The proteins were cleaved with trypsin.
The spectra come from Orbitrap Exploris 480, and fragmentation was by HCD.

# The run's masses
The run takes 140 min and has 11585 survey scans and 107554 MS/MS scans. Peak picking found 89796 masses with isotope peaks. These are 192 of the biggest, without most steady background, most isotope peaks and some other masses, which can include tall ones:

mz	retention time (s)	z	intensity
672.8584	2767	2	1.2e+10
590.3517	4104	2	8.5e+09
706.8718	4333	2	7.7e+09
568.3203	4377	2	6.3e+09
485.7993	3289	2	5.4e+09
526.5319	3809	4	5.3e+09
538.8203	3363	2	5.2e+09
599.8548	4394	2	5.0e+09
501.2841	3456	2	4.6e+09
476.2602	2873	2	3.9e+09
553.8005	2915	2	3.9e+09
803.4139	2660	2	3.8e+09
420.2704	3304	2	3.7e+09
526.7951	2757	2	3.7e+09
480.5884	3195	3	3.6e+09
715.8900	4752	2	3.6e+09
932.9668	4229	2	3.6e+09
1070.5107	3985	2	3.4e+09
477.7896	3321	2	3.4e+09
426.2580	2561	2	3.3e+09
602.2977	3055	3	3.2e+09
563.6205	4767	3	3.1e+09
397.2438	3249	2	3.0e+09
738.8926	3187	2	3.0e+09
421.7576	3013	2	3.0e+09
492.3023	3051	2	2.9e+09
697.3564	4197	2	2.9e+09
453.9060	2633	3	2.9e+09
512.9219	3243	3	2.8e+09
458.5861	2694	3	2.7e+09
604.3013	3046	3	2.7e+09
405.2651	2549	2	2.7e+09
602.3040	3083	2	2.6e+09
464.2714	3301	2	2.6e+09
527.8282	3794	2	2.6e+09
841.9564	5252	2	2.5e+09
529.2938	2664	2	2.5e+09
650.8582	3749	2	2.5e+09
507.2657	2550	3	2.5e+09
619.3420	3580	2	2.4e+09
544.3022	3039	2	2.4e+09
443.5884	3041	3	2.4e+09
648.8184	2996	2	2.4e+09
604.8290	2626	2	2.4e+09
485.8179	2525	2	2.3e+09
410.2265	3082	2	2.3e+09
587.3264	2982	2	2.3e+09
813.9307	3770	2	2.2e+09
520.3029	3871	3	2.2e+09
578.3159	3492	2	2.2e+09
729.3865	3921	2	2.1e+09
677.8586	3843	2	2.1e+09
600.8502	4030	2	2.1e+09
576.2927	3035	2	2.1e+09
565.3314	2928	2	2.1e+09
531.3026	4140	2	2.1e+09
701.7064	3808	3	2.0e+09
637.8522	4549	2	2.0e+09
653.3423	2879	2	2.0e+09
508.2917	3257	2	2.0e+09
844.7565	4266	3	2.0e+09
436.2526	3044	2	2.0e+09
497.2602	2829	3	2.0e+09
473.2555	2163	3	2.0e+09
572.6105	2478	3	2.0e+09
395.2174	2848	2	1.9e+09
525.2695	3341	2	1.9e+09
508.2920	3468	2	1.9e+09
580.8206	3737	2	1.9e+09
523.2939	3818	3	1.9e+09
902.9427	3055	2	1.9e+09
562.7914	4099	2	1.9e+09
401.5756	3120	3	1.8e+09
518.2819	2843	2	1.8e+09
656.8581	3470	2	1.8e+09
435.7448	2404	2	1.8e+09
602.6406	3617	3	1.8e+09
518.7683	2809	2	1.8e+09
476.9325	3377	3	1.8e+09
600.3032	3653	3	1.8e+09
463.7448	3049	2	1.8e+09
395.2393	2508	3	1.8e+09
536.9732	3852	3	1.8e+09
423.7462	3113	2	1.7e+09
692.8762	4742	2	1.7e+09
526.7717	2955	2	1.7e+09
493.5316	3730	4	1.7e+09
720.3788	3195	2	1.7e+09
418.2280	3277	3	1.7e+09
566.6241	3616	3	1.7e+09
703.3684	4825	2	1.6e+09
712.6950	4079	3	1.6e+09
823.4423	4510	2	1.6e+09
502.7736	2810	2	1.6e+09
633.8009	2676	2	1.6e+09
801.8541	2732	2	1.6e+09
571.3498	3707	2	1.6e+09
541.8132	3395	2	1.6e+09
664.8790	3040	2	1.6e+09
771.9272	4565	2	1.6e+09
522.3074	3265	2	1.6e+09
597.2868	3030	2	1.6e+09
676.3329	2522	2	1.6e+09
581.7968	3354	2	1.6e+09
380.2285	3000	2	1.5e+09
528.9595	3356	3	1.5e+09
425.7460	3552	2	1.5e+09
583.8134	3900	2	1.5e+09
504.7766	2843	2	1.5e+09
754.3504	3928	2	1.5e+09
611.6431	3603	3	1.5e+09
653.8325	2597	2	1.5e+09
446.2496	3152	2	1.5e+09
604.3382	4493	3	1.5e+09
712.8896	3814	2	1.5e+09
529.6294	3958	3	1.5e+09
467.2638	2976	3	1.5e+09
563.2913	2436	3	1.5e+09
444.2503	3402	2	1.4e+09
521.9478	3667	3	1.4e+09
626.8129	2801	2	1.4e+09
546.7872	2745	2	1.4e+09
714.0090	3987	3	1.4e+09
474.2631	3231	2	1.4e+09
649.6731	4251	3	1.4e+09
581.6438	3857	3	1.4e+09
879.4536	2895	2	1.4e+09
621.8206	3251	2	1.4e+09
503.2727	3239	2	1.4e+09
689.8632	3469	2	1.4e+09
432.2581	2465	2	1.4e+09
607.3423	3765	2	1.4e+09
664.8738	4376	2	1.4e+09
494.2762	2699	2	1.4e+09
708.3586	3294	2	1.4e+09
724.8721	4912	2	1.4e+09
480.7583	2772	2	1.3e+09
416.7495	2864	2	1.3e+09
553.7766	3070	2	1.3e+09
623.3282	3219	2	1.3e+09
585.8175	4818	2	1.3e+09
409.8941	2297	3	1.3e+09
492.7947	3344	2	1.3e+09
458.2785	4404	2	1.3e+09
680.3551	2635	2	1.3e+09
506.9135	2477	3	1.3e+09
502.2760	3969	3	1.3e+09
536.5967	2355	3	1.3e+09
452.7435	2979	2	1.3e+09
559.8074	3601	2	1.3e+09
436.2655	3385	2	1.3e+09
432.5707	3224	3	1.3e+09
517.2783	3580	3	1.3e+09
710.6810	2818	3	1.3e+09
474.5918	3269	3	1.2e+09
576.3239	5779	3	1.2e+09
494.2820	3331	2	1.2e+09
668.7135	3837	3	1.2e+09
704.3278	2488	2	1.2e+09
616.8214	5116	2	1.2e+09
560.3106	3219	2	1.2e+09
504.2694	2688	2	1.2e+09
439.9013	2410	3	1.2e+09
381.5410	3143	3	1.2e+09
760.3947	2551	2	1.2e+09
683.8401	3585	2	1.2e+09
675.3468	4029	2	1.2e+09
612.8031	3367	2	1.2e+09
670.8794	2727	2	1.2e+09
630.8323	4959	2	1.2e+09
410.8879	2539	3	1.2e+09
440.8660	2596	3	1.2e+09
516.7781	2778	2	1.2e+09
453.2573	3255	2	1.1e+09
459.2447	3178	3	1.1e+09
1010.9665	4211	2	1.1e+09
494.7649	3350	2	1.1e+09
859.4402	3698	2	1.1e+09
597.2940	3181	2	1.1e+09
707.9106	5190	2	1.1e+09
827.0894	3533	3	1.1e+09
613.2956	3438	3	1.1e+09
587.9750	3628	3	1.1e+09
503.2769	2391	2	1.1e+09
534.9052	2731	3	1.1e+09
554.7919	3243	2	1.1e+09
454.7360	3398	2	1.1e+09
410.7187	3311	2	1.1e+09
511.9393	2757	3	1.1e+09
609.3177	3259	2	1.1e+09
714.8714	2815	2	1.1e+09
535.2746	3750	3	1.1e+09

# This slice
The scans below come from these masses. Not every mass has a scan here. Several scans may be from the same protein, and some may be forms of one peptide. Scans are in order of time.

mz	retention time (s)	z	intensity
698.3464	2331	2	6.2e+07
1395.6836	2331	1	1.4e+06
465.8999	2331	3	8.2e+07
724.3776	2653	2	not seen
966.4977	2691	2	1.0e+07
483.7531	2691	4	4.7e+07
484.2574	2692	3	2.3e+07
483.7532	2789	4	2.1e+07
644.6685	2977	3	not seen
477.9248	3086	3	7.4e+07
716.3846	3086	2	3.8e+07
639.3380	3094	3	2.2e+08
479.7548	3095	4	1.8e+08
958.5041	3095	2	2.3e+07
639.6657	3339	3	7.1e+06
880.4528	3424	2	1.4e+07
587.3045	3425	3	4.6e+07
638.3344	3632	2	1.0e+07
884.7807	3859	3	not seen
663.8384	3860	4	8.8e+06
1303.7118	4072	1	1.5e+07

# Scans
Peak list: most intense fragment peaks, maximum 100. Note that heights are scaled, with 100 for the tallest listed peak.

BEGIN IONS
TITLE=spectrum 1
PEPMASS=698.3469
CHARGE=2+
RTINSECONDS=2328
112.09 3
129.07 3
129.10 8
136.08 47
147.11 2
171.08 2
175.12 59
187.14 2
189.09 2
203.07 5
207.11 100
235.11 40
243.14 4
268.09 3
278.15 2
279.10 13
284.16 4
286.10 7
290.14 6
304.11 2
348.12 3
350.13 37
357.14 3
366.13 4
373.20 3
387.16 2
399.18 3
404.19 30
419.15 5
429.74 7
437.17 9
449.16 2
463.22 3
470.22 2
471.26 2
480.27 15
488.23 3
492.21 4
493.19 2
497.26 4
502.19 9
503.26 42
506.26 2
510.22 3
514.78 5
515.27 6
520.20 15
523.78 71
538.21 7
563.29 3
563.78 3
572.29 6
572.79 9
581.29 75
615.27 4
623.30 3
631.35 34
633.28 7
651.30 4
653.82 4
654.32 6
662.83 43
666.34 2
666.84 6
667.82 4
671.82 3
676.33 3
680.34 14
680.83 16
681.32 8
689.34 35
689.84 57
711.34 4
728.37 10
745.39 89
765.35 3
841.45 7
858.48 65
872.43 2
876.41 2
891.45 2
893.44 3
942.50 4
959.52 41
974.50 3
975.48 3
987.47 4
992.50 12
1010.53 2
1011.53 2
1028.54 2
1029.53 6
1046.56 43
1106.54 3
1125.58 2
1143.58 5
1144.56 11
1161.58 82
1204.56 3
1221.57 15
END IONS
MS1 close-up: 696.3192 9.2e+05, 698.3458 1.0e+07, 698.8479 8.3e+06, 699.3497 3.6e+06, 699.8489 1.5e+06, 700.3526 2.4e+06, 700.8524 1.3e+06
Putative peptide: AYDSTLNKVNDR
Match confidence: almost certain, 99%
Fragment ions: 175.12 [y1] | 290.14 [y2] | 404.19 [y3] | 503.26 [y4] | 631.35 [y5] | 745.39 [y6] | 373.20 [y6 2+] | 858.48 [y7] | 429.74 [y7 2+] | 959.52 [y8] | 480.27 [y8 2+] | 1046.56 [y9] | 523.78 [y9 2+] | 1161.58 [y10] | 581.29 [y10 2+] | 662.83 [y11 2+] | 235.11 [b2] | 350.13 [b3] | 437.17 [b4] | 538.21 [b5] | 651.30 [b6] | 765.35 [b7] | 893.44 [b8] | 992.50 [b9] | 1106.54 [b10] | 1221.57 [b11] | 387.16 [y3-NH3] | 728.37 [y6-NH3] | 841.45 [y7-NH3] | 942.50 [y8-NH3] | 471.26 [y8-H2O 2+] | 1028.54 [y9-H2O] | 1029.53 [y9-NH3] | 514.78 [y9-H2O 2+] | 515.27 [y9-NH3 2+] | 1143.58 [y10-H2O] | 1144.56 [y10-NH3] | 572.29 [y10-H2O 2+] | 572.79 [y10-NH3 2+] | 653.82 [y11-H2O 2+] | 654.32 [y11-NH3 2+] | 419.15 [b4-H2O] | 520.20 [b5-H2O] | 633.28 [b6-H2O] | 876.41 [b8-NH3] | 974.50 [b9-H2O] | 975.48 [b9-NH3] | 207.11 [a2] | 510.22 [a5] | 623.30 [a6] | 689.34 [p-H2O 2+] | 689.84 [p-NH3 2+] | 171.08 [internal ST-H2O] | 189.09 [internal ST] | 203.07 [internal DS] | 243.14 [internal NK] | 279.10 [internal YD] | 286.10 [internal DST-H2O] | 304.11 [internal DST] | 348.12 [internal YDS-H2O] | 366.13 [internal YDS] | 112.09 [imm. R-NH3] | 136.08 [imm. Y]

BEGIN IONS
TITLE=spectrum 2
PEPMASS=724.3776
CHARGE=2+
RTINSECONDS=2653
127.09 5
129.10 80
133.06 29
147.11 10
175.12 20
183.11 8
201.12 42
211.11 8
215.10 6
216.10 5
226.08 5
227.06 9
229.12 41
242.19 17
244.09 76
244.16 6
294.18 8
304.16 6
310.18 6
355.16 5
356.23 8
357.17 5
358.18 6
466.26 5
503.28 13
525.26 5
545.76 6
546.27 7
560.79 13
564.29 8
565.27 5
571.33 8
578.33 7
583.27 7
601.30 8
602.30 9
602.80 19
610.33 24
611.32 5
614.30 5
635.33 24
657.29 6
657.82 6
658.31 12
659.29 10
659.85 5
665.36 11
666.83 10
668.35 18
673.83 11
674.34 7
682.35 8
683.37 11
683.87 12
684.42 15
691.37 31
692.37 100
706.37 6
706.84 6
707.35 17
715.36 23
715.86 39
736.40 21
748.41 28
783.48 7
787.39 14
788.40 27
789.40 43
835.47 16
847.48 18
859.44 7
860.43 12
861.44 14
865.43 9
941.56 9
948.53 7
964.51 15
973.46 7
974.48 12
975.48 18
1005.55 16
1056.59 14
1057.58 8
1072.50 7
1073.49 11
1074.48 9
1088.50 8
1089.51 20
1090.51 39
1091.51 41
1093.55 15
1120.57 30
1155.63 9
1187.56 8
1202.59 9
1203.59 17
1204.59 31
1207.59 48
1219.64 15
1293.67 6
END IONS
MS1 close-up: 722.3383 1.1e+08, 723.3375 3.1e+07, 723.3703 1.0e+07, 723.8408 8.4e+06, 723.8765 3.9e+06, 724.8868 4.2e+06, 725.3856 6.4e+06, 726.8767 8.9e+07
Putative peptide: EVVDGTVIAM(ox)NKR
Match confidence: highly likely, 90%
Fragment ions: 175.12 [y1] | 564.29 [y4] | 635.33 [y5] | 748.41 [y6] | 847.48 [y7] | 948.53 [y8] | 1005.55 [y9] | 503.28 [y9 2+] | 1120.57 [y10] | 560.79 [y10 2+] | 1219.64 [y11] | 610.33 [y11 2+] | 229.12 [b2] | 571.33 [y5-CH4SO] | 684.42 [y6-CH4SO] | 783.48 [y7-CH4SO] | 941.56 [y9-CH4SO] | 211.11 [b2-H2O] | 310.18 [b3-H2O] | 583.27 [b6-H2O] | 201.12 [a2] | 715.86 [p-NH3 2+]

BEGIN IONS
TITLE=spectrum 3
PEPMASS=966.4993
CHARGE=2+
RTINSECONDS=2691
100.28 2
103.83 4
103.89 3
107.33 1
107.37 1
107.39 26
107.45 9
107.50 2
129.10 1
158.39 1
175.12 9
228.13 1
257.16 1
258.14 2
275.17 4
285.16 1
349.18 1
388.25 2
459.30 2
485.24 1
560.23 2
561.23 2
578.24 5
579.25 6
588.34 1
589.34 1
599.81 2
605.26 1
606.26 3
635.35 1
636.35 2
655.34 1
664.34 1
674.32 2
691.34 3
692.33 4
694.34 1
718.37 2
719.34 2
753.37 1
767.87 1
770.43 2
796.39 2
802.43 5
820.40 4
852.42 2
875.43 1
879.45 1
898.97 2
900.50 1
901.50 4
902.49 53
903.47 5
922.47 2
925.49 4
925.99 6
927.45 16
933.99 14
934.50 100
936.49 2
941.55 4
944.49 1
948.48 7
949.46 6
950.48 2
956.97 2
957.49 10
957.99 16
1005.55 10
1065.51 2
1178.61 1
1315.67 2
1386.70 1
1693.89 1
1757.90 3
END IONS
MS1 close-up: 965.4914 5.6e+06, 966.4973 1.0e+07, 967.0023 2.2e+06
Putative peptide: VNDREVVDGTVIAM(ox)NKR
Match confidence: highly likely, 90%
Fragment ions: 175.12 [y1] | 1005.55 [y9] | 802.43 [y14 2+] | 485.24 [b4] | 927.45 [b8] | 1757.90 [b16] | 879.45 [b16 2+] | 941.55 [y9-CH4SO] | 770.43 [y14-CH4SO 2+] | 1693.89 [b16-CH4SO] | 934.50 [p-CH4SO 2+] | 957.49 [p-H2O 2+] | 957.99 [p-NH3 2+]

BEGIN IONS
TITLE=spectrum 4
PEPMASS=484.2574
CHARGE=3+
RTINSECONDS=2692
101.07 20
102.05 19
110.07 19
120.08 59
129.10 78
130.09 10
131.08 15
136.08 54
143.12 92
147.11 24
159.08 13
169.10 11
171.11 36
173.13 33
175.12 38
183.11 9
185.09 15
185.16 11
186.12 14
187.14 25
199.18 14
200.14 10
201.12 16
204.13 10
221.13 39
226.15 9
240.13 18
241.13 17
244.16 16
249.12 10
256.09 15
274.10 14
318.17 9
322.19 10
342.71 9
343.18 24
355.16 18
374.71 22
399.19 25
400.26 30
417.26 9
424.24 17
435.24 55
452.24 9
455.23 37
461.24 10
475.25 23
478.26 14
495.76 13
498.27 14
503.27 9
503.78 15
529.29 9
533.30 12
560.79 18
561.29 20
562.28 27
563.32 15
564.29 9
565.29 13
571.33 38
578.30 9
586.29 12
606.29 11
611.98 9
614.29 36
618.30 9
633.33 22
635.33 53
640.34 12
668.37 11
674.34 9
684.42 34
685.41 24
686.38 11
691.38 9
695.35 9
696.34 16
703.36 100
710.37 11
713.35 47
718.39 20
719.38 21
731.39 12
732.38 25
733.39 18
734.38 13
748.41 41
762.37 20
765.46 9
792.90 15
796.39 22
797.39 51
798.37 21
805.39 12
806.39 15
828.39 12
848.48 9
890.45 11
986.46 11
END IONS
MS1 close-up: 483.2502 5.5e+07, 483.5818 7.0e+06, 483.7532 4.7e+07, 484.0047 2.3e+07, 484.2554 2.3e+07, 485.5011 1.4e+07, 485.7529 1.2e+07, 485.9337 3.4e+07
Putative peptide: EVVDGTVIAM(ox)NKR with an M+3 precursor
Match confidence: highly likely, 90%
Fragment ions: 175.12 [y1] | 417.26 [y3] | 564.29 [y4] | 635.33 [y5] | 318.17 [y5 2+] | 748.41 [y6] | 374.71 [y6 2+] | 424.24 [y7 2+] | 503.27 [y9 2+] | 560.79 [y10 2+] | 571.33 [y5-CH4SO] | 618.30 [y5-NH3] | 731.39 [y6-NH3] | 342.71 [y6-CH4SO 2+] | 102.05 [a1] | 201.12 [a2] | 503.78 [y9 2+ iso1] | 565.29 [y4 iso1]

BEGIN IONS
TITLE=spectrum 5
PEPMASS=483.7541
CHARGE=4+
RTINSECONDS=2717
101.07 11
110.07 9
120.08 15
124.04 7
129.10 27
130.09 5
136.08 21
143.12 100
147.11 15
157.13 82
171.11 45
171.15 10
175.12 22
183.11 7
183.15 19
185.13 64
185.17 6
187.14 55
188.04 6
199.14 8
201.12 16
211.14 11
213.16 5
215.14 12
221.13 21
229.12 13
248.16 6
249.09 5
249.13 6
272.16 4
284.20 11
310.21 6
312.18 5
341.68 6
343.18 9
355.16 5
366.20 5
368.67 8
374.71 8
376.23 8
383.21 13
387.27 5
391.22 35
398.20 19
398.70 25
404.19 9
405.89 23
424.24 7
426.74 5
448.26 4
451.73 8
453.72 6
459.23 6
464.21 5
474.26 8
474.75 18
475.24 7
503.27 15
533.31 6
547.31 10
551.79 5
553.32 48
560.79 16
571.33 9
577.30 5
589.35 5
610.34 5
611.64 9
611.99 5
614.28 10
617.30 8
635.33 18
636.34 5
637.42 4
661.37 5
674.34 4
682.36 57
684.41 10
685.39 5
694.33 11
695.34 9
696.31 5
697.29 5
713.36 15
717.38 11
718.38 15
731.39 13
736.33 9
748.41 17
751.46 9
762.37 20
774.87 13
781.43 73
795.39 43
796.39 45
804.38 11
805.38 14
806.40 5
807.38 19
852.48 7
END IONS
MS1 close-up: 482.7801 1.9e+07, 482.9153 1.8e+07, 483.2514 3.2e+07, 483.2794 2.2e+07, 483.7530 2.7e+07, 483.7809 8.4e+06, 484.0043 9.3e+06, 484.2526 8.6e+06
Compared with scan 2, the neutral mass is about 484.25 Da heavier. The peaks in common include scan 2's y1, y5, y6, y9 2+, y10 2+ and y11 2+. Shifted by that mass: scan 2's b2 to 713.36 (b6 here).
Putative peptide: VNDREVVDGTVIAM(ox)NKR
Match confidence: almost certain, 99%
Fragment ions: 175.12 [y1] | 635.33 [y5] | 748.41 [y6] | 374.71 [y6 2+] | 424.24 [y7 2+] | 503.27 [y9 2+] | 560.79 [y10 2+] | 610.34 [y11 2+] | 611.64 [y16 3+] | 614.28 [b5] | 713.36 [b6] | 571.33 [y5-CH4SO] | 731.39 [y6-NH3] | 366.20 [y6-NH3 2+] | 551.79 [y10-H2O 2+] | 695.34 [b6-H2O] | 795.39 [b7-NH3] | 398.20 [b7-NH3 2+] | 806.40 [b15-H2O 2+]

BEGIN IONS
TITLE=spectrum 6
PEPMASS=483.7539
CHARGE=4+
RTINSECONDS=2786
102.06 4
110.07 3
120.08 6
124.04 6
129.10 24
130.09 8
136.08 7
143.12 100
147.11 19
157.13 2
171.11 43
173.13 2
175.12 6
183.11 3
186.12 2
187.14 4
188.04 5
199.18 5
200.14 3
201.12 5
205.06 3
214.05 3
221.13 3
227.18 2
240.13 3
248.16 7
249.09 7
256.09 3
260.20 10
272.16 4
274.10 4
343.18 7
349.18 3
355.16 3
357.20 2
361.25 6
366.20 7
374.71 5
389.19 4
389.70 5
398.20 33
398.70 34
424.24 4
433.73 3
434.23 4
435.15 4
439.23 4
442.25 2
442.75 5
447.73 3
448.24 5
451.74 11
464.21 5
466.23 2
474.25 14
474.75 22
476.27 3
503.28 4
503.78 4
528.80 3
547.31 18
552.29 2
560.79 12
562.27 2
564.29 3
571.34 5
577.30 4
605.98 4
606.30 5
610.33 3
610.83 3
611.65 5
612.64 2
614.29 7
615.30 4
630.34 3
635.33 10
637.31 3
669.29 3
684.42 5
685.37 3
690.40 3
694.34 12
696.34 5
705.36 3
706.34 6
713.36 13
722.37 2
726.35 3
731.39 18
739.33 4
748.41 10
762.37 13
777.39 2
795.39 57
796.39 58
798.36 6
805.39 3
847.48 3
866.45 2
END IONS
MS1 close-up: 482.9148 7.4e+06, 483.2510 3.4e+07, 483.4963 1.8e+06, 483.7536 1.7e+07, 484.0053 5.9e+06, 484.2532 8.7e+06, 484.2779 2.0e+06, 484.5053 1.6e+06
Same precursor as scan 5. Shared peaks include scan 5's y1, y5, y6, y6 2+, y7 2+, y10 2+, y11 2+ and y16 3+.
Putative peptide: VNDREVVDGTVIAM(ox)NKR
Match confidence: almost certain, 99%
Fragment ions: 175.12 [y1] | 564.29 [y4] | 635.33 [y5] | 748.41 [y6] | 374.71 [y6 2+] | 847.48 [y7] | 424.24 [y7 2+] | 503.28 [y9 2+] | 560.79 [y10 2+] | 610.33 [y11 2+] | 611.65 [y16 3+] | 614.29 [b5] | 713.36 [b6] | 731.39 [y6-NH3] | 528.80 [y10-CH4SO 2+] | 795.39 [b7-NH3] | 398.20 [b7-NH3 2+] | 186.12 [a2] | 256.09 [internal DGT-H2O] | 274.10 [internal DGT] | 102.06 [imm. E] | 398.70 [b7-NH3 2+ iso1] | 610.83 [y11 2+ iso1] | 796.39 [b7-NH3 iso1]
Apparently also in the isolation window: AVTM(ox)ADITK (2+), giving 147.11 [y1] | 171.11 [b2] | 248.16 [y2] | 272.16 [b3] | 361.25 [y3] | 476.27 [y4] | 547.31 [y5] | 694.34 [y6]

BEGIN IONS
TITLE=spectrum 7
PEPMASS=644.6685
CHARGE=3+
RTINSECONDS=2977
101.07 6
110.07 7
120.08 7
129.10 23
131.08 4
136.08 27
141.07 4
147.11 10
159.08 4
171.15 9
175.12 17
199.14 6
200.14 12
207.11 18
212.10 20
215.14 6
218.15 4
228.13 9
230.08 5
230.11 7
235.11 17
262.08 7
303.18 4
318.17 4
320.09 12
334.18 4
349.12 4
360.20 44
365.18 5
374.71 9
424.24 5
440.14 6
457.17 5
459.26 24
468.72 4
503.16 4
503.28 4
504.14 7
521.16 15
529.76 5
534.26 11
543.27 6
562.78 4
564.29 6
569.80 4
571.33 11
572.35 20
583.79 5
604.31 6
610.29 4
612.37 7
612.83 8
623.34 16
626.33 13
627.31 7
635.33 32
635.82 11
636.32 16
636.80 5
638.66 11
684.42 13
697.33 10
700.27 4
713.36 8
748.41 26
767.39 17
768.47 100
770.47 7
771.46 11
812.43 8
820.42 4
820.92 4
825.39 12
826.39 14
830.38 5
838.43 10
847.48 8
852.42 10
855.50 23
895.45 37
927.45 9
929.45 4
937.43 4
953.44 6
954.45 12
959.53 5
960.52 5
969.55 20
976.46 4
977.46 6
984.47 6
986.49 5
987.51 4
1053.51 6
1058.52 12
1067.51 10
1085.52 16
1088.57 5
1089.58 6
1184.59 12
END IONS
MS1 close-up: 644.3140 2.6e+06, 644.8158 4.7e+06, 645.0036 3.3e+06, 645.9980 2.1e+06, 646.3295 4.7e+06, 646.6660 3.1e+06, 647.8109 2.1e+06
Same neutral mass as scan 6, in a different charge state, but 3 min later. The peaks in common include that scan's y1, y4, y5, y6, y6 2+, y7, y7 2+ and y9 2+.
Putative peptide: VNDREVVDGTVIAM(ox)NKR
Match confidence: almost certain, 99%
Fragment ions: 175.12 [y1] | 564.29 [y4] | 635.33 [y5] | 318.17 [y5 2+] | 748.41 [y6] | 374.71 [y6 2+] | 847.48 [y7] | 424.24 [y7 2+] | 503.28 [y9 2+] | 713.36 [b6] | 812.43 [b7] | 927.45 [b8] | 984.47 [b9] | 1085.52 [b10] | 543.27 [b10 2+] | 1184.59 [b11] | 571.33 [y5-CH4SO] | 684.42 [y6-CH4SO] | 1067.51 [b10-H2O] | 534.26 [b10-H2O 2+] | 583.79 [b11-H2O 2+] | 638.66 [p-H2O 3+]
Apparently also in the isolation window: ASAYGAGSYEIAK (2+), giving 147.11 [y1] | 159.08 [b2] | 218.15 [y2] | 230.11 [b3] | 623.34 [y5] | 767.39 [y7] | 838.43 [y8] | 895.45 [y9] | 1058.52 [y10]

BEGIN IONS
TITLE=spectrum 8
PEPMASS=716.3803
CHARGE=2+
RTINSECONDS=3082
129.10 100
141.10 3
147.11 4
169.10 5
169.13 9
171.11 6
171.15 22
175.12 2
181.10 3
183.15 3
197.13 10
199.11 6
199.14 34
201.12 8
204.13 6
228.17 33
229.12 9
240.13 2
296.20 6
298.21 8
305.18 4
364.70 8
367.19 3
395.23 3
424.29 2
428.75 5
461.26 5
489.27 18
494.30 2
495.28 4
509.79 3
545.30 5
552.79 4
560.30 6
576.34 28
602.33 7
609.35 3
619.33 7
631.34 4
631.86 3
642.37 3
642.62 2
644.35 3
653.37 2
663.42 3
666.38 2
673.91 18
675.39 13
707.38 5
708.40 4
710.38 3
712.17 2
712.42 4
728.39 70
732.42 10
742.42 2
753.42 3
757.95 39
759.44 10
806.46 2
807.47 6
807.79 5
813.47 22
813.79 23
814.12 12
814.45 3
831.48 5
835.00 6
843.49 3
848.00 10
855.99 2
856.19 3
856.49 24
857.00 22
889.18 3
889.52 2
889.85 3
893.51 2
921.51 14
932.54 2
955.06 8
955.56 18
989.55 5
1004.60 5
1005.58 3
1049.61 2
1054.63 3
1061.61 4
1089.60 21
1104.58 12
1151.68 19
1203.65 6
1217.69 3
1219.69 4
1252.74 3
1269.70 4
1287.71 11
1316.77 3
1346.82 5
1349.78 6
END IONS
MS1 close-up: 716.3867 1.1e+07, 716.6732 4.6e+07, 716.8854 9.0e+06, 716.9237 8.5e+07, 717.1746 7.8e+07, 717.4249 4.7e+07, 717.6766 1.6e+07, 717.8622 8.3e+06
Relative to scan 2, the neutral mass is about 15.99 Da lighter. The peaks in common include that scan's b2 and y1. Shifted by that mass: that scan's y5 to 619.33, y6 to 732.42, y7 to 831.48, y8 to 932.54, y9 to 989.55.
Putative peptide: EVVDGTVIAMNKR
Match confidence: highly likely, 90%
Fragment ions: 175.12 [y1] | 619.33 [y5] | 732.42 [y6] | 831.48 [y7] | 932.54 [y8] | 989.55 [y9] | 495.28 [y9 2+] | 1104.58 [y10] | 552.79 [y10 2+] | 1203.65 [y11] | 602.33 [y11 2+] | 229.12 [b2] | 201.12 [a2] | 707.38 [p-H2O 2+]
Apparently also in the isolation window: VVVKPVTRPTTPAPAPTPVVKPAAPSTGK (4+), giving 147.11 [y1] | 199.14 [b2] | 204.13 [y2] | 298.21 [b3] | 305.18 [y3] | 489.27 [y5] | 560.30 [y6] | 631.34 [y7] | 728.39 [y8] | 856.49 [y9] | 1151.68 [y12] | 1346.82 [b13] | 1349.78 [y14]

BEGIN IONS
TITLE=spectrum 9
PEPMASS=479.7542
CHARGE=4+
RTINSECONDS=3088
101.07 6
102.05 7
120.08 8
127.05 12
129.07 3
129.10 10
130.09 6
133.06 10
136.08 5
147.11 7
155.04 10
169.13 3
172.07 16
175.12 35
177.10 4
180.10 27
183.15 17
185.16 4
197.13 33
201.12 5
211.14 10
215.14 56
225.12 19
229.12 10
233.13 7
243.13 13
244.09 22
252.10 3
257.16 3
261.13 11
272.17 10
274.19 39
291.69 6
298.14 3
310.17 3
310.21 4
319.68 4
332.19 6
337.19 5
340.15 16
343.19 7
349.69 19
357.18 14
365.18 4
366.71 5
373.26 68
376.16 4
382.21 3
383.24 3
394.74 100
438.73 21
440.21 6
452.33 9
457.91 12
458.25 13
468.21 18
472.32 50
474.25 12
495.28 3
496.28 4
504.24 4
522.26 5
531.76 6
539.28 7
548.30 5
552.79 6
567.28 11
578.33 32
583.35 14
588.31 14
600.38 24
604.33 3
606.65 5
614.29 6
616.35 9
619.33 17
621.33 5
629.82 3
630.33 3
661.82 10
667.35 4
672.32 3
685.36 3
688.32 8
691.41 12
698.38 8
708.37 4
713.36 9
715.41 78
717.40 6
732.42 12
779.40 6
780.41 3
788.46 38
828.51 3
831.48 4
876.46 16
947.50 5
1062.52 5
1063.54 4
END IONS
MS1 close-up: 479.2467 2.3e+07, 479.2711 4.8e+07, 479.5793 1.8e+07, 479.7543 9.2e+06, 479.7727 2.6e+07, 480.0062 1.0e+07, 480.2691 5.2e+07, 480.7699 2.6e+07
Relative to scan 7, this peptide measures about 16.00 Da lighter. The peaks in common include that scan's b6 and y1. Shifted by that mass, divided by the ion's charge: scan 7's y4 to 548.30, y5 to 619.33, y5 2+ to 310.17, y6 to 732.42, y6 2+ to 366.71.
Putative peptide: VNDREVVDGTVIAMNKR
Match confidence: highly likely, 90%
Fragment ions: 175.12 [y1] | 548.30 [y4] | 619.33 [y5] | 310.17 [y5 2+] | 732.42 [y6] | 366.71 [y6 2+] | 831.48 [y7] | 495.28 [y9 2+] | 552.79 [y10 2+] | 614.29 [b5] | 713.36 [b6] | 357.18 [b6 2+] | 685.36 [a6] | 102.05 [imm. E]
Apparently also in the isolation window: ELDQVVVR (2+), giving 243.13 [b2] | 274.19 [y2] | 373.26 [y3] | 472.32 [y4] | 600.38 [y5] | 715.41 [y6]

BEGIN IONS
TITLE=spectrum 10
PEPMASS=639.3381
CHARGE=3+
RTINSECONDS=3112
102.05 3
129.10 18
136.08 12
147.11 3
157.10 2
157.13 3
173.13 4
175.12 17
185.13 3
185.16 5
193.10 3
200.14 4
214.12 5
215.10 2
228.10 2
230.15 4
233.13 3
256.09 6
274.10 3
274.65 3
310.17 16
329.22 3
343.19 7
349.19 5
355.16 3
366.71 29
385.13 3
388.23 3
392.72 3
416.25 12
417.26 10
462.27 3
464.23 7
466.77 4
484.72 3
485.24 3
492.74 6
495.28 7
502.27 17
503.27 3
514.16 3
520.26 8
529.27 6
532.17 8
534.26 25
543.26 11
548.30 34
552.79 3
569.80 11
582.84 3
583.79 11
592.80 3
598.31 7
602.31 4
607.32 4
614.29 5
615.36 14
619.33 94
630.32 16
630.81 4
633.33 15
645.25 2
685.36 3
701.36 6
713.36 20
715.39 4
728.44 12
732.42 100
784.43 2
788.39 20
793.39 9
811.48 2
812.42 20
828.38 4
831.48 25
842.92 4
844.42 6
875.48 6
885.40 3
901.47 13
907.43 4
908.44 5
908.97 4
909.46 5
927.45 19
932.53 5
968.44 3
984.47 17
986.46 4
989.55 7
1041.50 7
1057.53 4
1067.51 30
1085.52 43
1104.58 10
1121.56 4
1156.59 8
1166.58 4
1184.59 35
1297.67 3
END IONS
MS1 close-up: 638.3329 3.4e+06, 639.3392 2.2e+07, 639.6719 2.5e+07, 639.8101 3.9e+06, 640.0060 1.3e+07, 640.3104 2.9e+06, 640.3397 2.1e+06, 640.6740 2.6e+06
The same neutral mass as scan 9, at another charge and at about the same time. Shared peaks include that scan's y4, y5, y5 2+, y6, y6 2+, y7, y9 2+ and y10 2+.
Putative peptide: VNDREVVDGTVIAMNKR
Match confidence: almost certain, 99%
Fragment ions: 175.12 [y1] | 417.26 [y3] | 548.30 [y4] | 274.65 [y4 2+] | 619.33 [y5] | 310.17 [y5 2+] | 732.42 [y6] | 366.71 [y6 2+] | 831.48 [y7] | 416.25 [y7 2+] | 932.53 [y8] | 466.77 [y8 2+] | 989.55 [y9] | 495.28 [y9 2+] | 1104.58 [y10] | 552.79 [y10 2+] | 908.97 [y16 2+] | 214.12 [b2] | 485.24 [b4] | 614.29 [b5] | 713.36 [b6] | 812.42 [b7] | 927.45 [b8] | 464.23 [b8 2+] | 984.47 [b9] | 492.74 [b9 2+] | 1085.52 [b10] | 543.26 [b10 2+] | 1184.59 [b11] | 592.80 [b11 2+] | 1297.67 [b12] | 715.39 [y6-NH3] | 1067.51 [b10-H2O] | 534.26 [b10-H2O 2+] | 1166.58 [b11-H2O] | 583.79 [b11-H2O 2+] | 685.36 [a6] | 784.43 [a7] | 1057.53 [a10] | 1156.59 [a11] | 633.33 [p-H2O 3+] | 157.13 [internal IA-CO] | 185.13 [internal IA] | 215.10 [internal VD] | 102.05 [imm. E]
Apparently also in the isolation window: EGSEM(ox)LINNVR (2+), giving 274.10 [b3] | 388.23 [y3] | 502.27 [y4] | 615.36 [y5] | 728.44 [y6] | 875.48 [y7]

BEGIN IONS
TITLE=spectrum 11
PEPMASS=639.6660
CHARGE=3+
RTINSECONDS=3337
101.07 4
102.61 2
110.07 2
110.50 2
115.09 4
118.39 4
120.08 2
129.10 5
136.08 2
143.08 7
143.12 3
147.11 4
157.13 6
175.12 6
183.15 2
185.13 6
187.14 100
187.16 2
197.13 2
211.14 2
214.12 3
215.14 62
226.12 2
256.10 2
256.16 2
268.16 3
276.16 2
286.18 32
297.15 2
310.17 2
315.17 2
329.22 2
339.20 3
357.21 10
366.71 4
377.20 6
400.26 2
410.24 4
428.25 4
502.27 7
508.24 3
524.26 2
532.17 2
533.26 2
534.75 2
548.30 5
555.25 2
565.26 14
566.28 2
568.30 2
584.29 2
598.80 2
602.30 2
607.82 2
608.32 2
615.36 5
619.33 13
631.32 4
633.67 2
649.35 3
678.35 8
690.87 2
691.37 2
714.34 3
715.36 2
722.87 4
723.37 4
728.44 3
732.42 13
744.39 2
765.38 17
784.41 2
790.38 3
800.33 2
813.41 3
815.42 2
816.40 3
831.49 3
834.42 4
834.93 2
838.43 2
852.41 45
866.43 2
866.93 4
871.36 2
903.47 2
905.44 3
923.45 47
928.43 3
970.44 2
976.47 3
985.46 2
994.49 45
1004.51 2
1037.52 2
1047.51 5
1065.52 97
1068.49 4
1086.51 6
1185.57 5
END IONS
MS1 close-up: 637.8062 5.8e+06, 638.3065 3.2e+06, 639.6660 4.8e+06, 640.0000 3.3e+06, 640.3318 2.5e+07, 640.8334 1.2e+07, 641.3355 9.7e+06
Putative peptide: VN(deam)DREVVDGTVIAMNKR
Match confidence: less likely, 35%
Other candidates: other, more likely than not, 65%
Fragment ions: 175.12 [y1] | 548.30 [y4] | 619.33 [y5] | 310.17 [y5 2+] | 732.42 [y6] | 366.71 [y6 2+] | 831.49 [y7] | 568.30 [y15 3+] | 714.34 [b6] | 813.41 [b7] | 928.43 [b8] | 985.46 [b9] | 1086.51 [b10] | 1185.57 [b11] | 602.30 [y5-NH3] | 1068.49 [b10-H2O] | 534.75 [b10-H2O 2+] | 584.29 [b11-H2O 2+] | 633.67 [p-H2O 3+]

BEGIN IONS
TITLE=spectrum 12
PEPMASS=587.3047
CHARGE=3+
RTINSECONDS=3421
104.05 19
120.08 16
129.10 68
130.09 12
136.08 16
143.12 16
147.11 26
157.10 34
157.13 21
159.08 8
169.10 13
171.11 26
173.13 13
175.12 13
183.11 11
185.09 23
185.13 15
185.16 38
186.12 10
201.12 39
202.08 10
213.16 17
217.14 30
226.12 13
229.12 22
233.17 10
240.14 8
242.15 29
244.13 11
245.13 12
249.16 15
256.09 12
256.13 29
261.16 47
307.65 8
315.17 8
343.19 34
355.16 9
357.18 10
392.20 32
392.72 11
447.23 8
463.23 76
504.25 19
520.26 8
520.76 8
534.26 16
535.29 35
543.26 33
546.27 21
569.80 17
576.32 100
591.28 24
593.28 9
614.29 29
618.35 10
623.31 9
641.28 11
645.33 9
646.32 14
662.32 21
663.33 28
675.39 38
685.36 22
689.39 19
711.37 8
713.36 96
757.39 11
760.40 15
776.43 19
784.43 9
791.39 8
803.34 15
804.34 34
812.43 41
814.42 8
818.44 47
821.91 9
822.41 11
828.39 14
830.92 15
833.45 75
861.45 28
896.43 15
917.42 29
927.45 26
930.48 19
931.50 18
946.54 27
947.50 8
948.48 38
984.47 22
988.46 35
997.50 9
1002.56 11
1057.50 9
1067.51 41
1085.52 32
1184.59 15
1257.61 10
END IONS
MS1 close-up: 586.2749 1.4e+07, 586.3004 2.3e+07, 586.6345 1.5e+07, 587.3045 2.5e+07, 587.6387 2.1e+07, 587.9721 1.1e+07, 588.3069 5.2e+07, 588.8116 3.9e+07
Relative to scan 9, the neutral mass is about 156.10 Da lighter. Recurring here: that scan's b5, b6 and b6 2+. Moved by the same mass: scan 9's y4 to 392.20 (y3 here), y5 to 463.23 (y4 here), y6 to 576.32 (y5 here), y7 to 675.39 (y6 here).
Putative peptide: VNDREVVDGTVIAMNK
Match confidence: almost certain, 99%
Fragment ions: 147.11 [y1] | 261.16 [y2] | 392.20 [y3] | 463.23 [y4] | 576.32 [y5] | 675.39 [y6] | 776.43 [y7] | 833.45 [y8] | 948.48 [y9] | 830.92 [y15 2+] | 614.29 [b5] | 307.65 [b5 2+] | 713.36 [b6] | 357.18 [b6 2+] | 812.43 [b7] | 927.45 [b8] | 984.47 [b9] | 1085.52 [b10] | 543.26 [b10 2+] | 1184.59 [b11] | 129.10 [y1-H2O] | 130.09 [y1-NH3] | 244.13 [y2-NH3] | 930.48 [y9-H2O] | 821.91 [y15-H2O 2+] | 822.41 [y15-NH3 2+] | 1067.51 [b10-H2O] | 534.26 [b10-H2O 2+] | 186.12 [a2] | 685.36 [a6] | 784.43 [a7] | 157.13 [internal IA-CO] | 159.08 [internal GT] | 173.13 [internal TV-CO] | 183.11 [internal TV-H2O] | 185.13 [internal IA] | 185.16 [internal VI-CO] | 201.12 [internal TV] | 213.16 [internal VI] | 229.12 [internal EV] | 104.05 [imm. M]
Apparently also in the isolation window: VAAIEASSVGIR (2+), giving 171.11 [b2] | 175.12 [y1] | 242.15 [b3] | 618.35 [y6] | 689.39 [y7] | 818.44 [y8] | 1002.56 [y10]

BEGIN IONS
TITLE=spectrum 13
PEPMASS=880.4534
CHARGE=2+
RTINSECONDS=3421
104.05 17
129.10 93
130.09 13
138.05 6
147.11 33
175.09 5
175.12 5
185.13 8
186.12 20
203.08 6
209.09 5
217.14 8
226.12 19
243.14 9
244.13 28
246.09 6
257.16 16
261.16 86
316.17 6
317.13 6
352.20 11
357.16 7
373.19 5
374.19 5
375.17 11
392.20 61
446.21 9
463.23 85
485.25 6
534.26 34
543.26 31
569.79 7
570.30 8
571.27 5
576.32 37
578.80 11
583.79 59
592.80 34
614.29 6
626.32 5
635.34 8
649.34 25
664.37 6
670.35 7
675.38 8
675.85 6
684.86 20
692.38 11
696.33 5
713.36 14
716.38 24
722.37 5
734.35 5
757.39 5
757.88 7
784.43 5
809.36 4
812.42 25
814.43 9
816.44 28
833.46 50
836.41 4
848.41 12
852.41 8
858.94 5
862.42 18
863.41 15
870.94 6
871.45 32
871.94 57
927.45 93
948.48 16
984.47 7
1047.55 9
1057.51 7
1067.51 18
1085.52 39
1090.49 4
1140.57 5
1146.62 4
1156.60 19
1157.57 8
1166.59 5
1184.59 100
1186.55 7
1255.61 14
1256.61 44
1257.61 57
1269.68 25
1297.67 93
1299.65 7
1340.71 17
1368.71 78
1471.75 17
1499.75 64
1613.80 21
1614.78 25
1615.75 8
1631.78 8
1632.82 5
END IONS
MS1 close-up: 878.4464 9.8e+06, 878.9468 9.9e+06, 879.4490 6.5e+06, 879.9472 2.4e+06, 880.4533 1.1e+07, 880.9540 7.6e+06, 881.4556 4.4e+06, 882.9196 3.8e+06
Same neutral mass as scan 12, in a different charge state and at about the same time. Shared peaks include scan 12's y1, y2, y3, y4, y5, y6, y8 and y9.
Putative peptide: VNDREVVDGTVIAMNK
Match confidence: almost certain, 99%
Fragment ions: 147.11 [y1] | 261.16 [y2] | 392.20 [y3] | 463.23 [y4] | 576.32 [y5] | 675.38 [y6] | 833.46 [y8] | 948.48 [y9] | 1047.55 [y10] | 1146.62 [y11] | 716.38 [y13 2+] | 485.25 [b4] | 614.29 [b5] | 713.36 [b6] | 812.42 [b7] | 927.45 [b8] | 984.47 [b9] | 1085.52 [b10] | 543.26 [b10 2+] | 1184.59 [b11] | 592.80 [b11 2+] | 1297.67 [b12] | 649.34 [b12 2+] | 1368.71 [b13] | 684.86 [b13 2+] | 1499.75 [b14] | 1613.80 [b15] | 129.10 [y1-H2O] | 130.09 [y1-NH3] | 243.14 [y2-H2O] | 244.13 [y2-NH3] | 375.17 [y3-NH3] | 446.21 [y4-NH3] | 696.33 [b6-NH3] | 1067.51 [b10-H2O] | 534.26 [b10-H2O 2+] | 1166.59 [b11-H2O] | 583.79 [b11-H2O 2+] | 675.85 [b13-H2O 2+] | 186.12 [a2] | 784.43 [a7] | 1156.60 [a11] | 1269.68 [a12] | 1340.71 [a13] | 1471.75 [a14] | 871.45 [p-H2O 2+] | 871.94 [p-NH3 2+] | 175.09 [internal AM-CO] | 185.13 [internal IA] | 203.08 [internal AM] | 246.09 [internal MN] | 316.17 [internal IAM] | 317.13 [internal AMN] | 104.05 [imm. M]

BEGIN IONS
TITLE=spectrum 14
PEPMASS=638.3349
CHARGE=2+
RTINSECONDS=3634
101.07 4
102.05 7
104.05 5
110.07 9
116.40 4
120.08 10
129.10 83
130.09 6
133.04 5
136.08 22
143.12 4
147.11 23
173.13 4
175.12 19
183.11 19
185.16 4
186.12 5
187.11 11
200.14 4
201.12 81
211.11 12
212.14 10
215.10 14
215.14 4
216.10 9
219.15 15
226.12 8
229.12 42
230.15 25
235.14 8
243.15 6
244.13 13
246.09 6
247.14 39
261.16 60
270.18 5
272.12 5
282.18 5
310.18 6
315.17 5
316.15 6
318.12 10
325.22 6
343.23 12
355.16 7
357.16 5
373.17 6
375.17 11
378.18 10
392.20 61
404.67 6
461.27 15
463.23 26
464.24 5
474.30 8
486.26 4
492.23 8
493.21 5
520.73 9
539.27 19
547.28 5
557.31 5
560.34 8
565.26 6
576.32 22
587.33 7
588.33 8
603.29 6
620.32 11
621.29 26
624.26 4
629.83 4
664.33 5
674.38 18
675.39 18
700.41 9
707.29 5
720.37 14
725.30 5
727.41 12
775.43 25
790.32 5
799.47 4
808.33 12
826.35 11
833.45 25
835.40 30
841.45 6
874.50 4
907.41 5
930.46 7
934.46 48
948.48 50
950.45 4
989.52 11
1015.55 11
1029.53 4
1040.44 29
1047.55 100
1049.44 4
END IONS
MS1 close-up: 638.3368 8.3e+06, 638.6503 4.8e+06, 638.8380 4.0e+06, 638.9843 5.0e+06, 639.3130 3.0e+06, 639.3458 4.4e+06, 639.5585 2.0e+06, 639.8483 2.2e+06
Against scan 8, this peptide measures about 156.09 Da lighter. The peaks in common include that scan's b2. Shifted by that mass: scan 8's y5 to 463.23 (y4 here), y6 to 576.32 (y5 here), y7 to 675.39 (y6 here), y9 to 833.45 (y8 here), y10 to 948.48 (y9 here).
Putative peptide: EVVDGTVIAMNK
Match confidence: almost certain, 99%
Fragment ions: 147.11 [y1] | 261.16 [y2] | 392.20 [y3] | 463.23 [y4] | 576.32 [y5] | 675.39 [y6] | 833.45 [y8] | 948.48 [y9] | 1047.55 [y10] | 229.12 [b2] | 129.10 [y1-H2O] | 130.09 [y1-NH3] | 243.15 [y2-H2O] | 244.13 [y2-NH3] | 375.17 [y3-NH3] | 930.46 [y9-H2O] | 1029.53 [y10-H2O] | 211.11 [b2-H2O] | 310.18 [b3-H2O] | 102.05 [a1] | 201.12 [a2] | 272.12 [internal VDG] | 373.17 [internal VDGT] | 104.05 [imm. M]

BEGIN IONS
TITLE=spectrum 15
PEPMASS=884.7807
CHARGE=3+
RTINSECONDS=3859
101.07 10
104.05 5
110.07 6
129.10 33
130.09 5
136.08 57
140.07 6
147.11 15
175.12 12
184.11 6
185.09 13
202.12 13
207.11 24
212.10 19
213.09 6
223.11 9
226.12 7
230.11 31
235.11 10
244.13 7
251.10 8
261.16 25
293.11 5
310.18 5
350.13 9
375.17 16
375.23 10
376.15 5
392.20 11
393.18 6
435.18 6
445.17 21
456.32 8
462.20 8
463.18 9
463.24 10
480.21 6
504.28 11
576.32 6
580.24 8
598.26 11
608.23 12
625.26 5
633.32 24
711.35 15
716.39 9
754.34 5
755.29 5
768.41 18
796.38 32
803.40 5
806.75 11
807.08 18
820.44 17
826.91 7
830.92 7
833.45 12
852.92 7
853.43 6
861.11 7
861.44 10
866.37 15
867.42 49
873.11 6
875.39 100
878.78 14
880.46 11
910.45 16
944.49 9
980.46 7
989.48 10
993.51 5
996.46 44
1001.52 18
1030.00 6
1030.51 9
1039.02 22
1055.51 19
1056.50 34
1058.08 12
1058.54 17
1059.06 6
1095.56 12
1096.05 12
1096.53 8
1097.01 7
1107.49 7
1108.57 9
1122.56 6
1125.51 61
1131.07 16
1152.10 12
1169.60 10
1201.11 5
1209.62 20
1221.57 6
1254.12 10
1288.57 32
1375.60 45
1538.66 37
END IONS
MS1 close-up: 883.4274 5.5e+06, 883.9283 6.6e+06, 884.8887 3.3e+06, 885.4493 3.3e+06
Relative to scan 12, this peptide measures about 892.43 Da heavier. Shared peaks include scan 12's y1, y2, y3, y4, y5, y8 and y15 2+. Moved by the same mass, divided by the ion's charge: scan 12's b6 2+ to 803.40 (b14 2+ here), b10 2+ to 989.48 (b18 2+ here).
Putative peptide: AYDSTLNKVNDREVVDGTVIAMNK
Match confidence: almost certain, 99%
Fragment ions: 147.11 [y1] | 261.16 [y2] | 392.20 [y3] | 463.24 [y4] | 576.32 [y5] | 833.45 [y8] | 716.39 [y13 2+] | 830.92 [y15 2+] | 880.46 [y16 2+] | 944.49 [y17 2+] | 1001.52 [y18 2+] | 1058.08 [y19 2+] | 1152.10 [y21 2+] | 768.41 [y21 3+] | 1209.62 [y22 2+] | 806.75 [y22 3+] | 235.11 [b2] | 350.13 [b3] | 1221.57 [b11] | 803.40 [b14 2+] | 910.45 [b16 2+] | 989.48 [b18 2+] | 1039.02 [b19 2+] | 1095.56 [b20 2+] | 1131.07 [b21 2+] | 129.10 [y1-H2O] | 130.09 [y1-NH3] | 244.13 [y2-NH3] | 375.17 [y3-NH3] | 1030.51 [y10-NH3] | 1201.11 [y22-NH3 2+] | 980.46 [b18-H2O 2+] | 1030.00 [b19-H2O 2+] | 1122.56 [b21-NH3 2+] | 207.11 [a2] | 878.78 [p-H2O 3+] | 104.05 [imm. M] | 136.08 [imm. Y] | 807.08 [y22 3+ iso1]
Apparently also in the isolation window: QTYSYEEAYEESLR (2+), giving 175.12 [y1] | 230.11 [b2] | 375.23 [y3] | 393.18 [b3] | 480.21 [b4] | 504.28 [y4] | 633.32 [y5] | 796.38 [y6] | 867.42 [y7] | 996.46 [y8] | 1125.51 [y9] | 1288.57 [y10] | 1375.60 [y11] | 1538.66 [y12]

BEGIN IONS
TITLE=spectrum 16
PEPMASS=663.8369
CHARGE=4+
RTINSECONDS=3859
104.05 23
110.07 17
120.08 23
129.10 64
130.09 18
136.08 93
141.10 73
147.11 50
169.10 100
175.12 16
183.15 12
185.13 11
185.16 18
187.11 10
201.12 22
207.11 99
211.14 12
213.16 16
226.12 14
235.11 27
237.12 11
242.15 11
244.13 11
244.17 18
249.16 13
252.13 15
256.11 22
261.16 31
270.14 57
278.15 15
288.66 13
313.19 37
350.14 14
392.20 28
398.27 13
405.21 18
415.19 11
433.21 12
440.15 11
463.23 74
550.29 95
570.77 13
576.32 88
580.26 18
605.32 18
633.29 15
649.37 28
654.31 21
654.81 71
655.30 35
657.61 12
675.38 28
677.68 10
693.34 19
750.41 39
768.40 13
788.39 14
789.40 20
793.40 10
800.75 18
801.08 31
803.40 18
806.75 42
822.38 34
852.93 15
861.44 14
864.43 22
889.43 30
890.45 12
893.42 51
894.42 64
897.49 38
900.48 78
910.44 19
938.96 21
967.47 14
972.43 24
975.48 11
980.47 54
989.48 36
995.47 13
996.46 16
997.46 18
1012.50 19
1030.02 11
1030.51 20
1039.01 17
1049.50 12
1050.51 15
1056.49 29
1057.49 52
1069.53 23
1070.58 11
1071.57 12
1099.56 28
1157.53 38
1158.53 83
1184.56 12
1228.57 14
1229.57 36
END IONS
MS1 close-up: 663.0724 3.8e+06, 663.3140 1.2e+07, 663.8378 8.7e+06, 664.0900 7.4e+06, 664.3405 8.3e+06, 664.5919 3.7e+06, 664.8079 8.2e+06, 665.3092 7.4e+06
The same neutral mass as scan 15, in a different charge state and at about the same time. Recurring here: scan 15's b19 2+, y1, y2, y3, y4, y5, y21 3+ and y22 3+.
Putative peptide: AYDSTLNKVNDREVVDGTVIAMNK
Match confidence: almost certain, 99%
Fragment ions: 147.11 [y1] | 261.16 [y2] | 392.20 [y3] | 463.23 [y4] | 576.32 [y5] | 288.66 [y5 2+] | 675.38 [y6] | 768.40 [y21 3+] | 806.75 [y22 3+] | 235.11 [b2] | 350.14 [b3] | 803.40 [b14 2+] | 852.93 [b15 2+] | 910.44 [b16 2+] | 938.96 [b17 2+] | 989.48 [b18 2+] | 1039.01 [b19 2+] | 129.10 [y1-H2O] | 130.09 [y1-NH3] | 244.13 [y2-NH3] | 1030.51 [y10-NH3] | 633.29 [b6-H2O] | 975.48 [b9-NH3] | 980.47 [b18-H2O 2+] | 1030.02 [b19-H2O 2+] | 207.11 [a2] | 104.05 [imm. M] | 136.08 [imm. Y]
Apparently also in the isolation window: GSDGDFTFQNIK (2+), giving 649.37 [y5] | 750.41 [y6] | 897.49 [y7] | 1012.50 [y8] | 1069.53 [y9] | 1184.56 [y10]

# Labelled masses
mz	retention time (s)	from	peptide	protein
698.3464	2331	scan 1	AYDSTLNKVNDR	Small ribosomal subunit protein bS1 (A0A414L768)
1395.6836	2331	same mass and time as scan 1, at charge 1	AYDSTLNKVNDR	Small ribosomal subunit protein bS1 (A0A414L768)
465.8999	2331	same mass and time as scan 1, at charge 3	AYDSTLNKVNDR	Small ribosomal subunit protein bS1 (A0A414L768)
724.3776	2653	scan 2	EVVDGTVIAM(ox)NKR	Small ribosomal subunit protein bS1 (A0A414L768)
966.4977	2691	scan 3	VNDREVVDGTVIAM(ox)NKR	Small ribosomal subunit protein bS1 (A0A414L768)
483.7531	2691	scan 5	VNDREVVDGTVIAM(ox)NKR	Small ribosomal subunit protein bS1 (A0A414L768)
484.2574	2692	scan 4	EVVDGTVIAM(ox)NKR with an M+3 precursor	Small ribosomal subunit protein bS1 (A0A414L768)
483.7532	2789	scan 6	VNDREVVDGTVIAM(ox)NKR	Small ribosomal subunit protein bS1 (A0A414L768)
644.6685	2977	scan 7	VNDREVVDGTVIAM(ox)NKR	Small ribosomal subunit protein bS1 (A0A414L768)
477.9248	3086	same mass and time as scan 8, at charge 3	EVVDGTVIAMNKR	Small ribosomal subunit protein bS1 (A0A414L768)
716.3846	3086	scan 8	EVVDGTVIAMNKR	Small ribosomal subunit protein bS1 (A0A414L768)
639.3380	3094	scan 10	VNDREVVDGTVIAMNKR	Small ribosomal subunit protein bS1 (A0A414L768)
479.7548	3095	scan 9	VNDREVVDGTVIAMNKR	Small ribosomal subunit protein bS1 (A0A414L768)
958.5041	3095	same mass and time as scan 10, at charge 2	VNDREVVDGTVIAMNKR	Small ribosomal subunit protein bS1 (A0A414L768)
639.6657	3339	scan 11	VN(deam)DREVVDGTVIAMNKR (only a guess)	Small ribosomal subunit protein bS1 (A0A414L768), if the peptide is right
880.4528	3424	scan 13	VNDREVVDGTVIAMNK	Small ribosomal subunit protein bS1 (A0A414L768)
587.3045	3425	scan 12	VNDREVVDGTVIAMNK	Small ribosomal subunit protein bS1 (A0A414L768)
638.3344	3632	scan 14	EVVDGTVIAMNK	Small ribosomal subunit protein bS1 (A0A414L768)
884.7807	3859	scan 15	AYDSTLNKVNDREVVDGTVIAMNK	Small ribosomal subunit protein bS1 (A0A414L768)
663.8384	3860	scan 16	AYDSTLNKVNDREVVDGTVIAMNK	Small ribosomal subunit protein bS1 (A0A414L768)
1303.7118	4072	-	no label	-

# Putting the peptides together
- Scans 1, 2, 3, 4, 5, 6, 7, 8, 9, 10, 12, 13, 14, 15 and 16: 6 peptides of Small ribosomal subunit protein bS1 (DW712_15635, A0A414L768, Bacteroides intestinalis). These scans cover residues 35-59 of its 598 residues. Scan 11 may belong here too.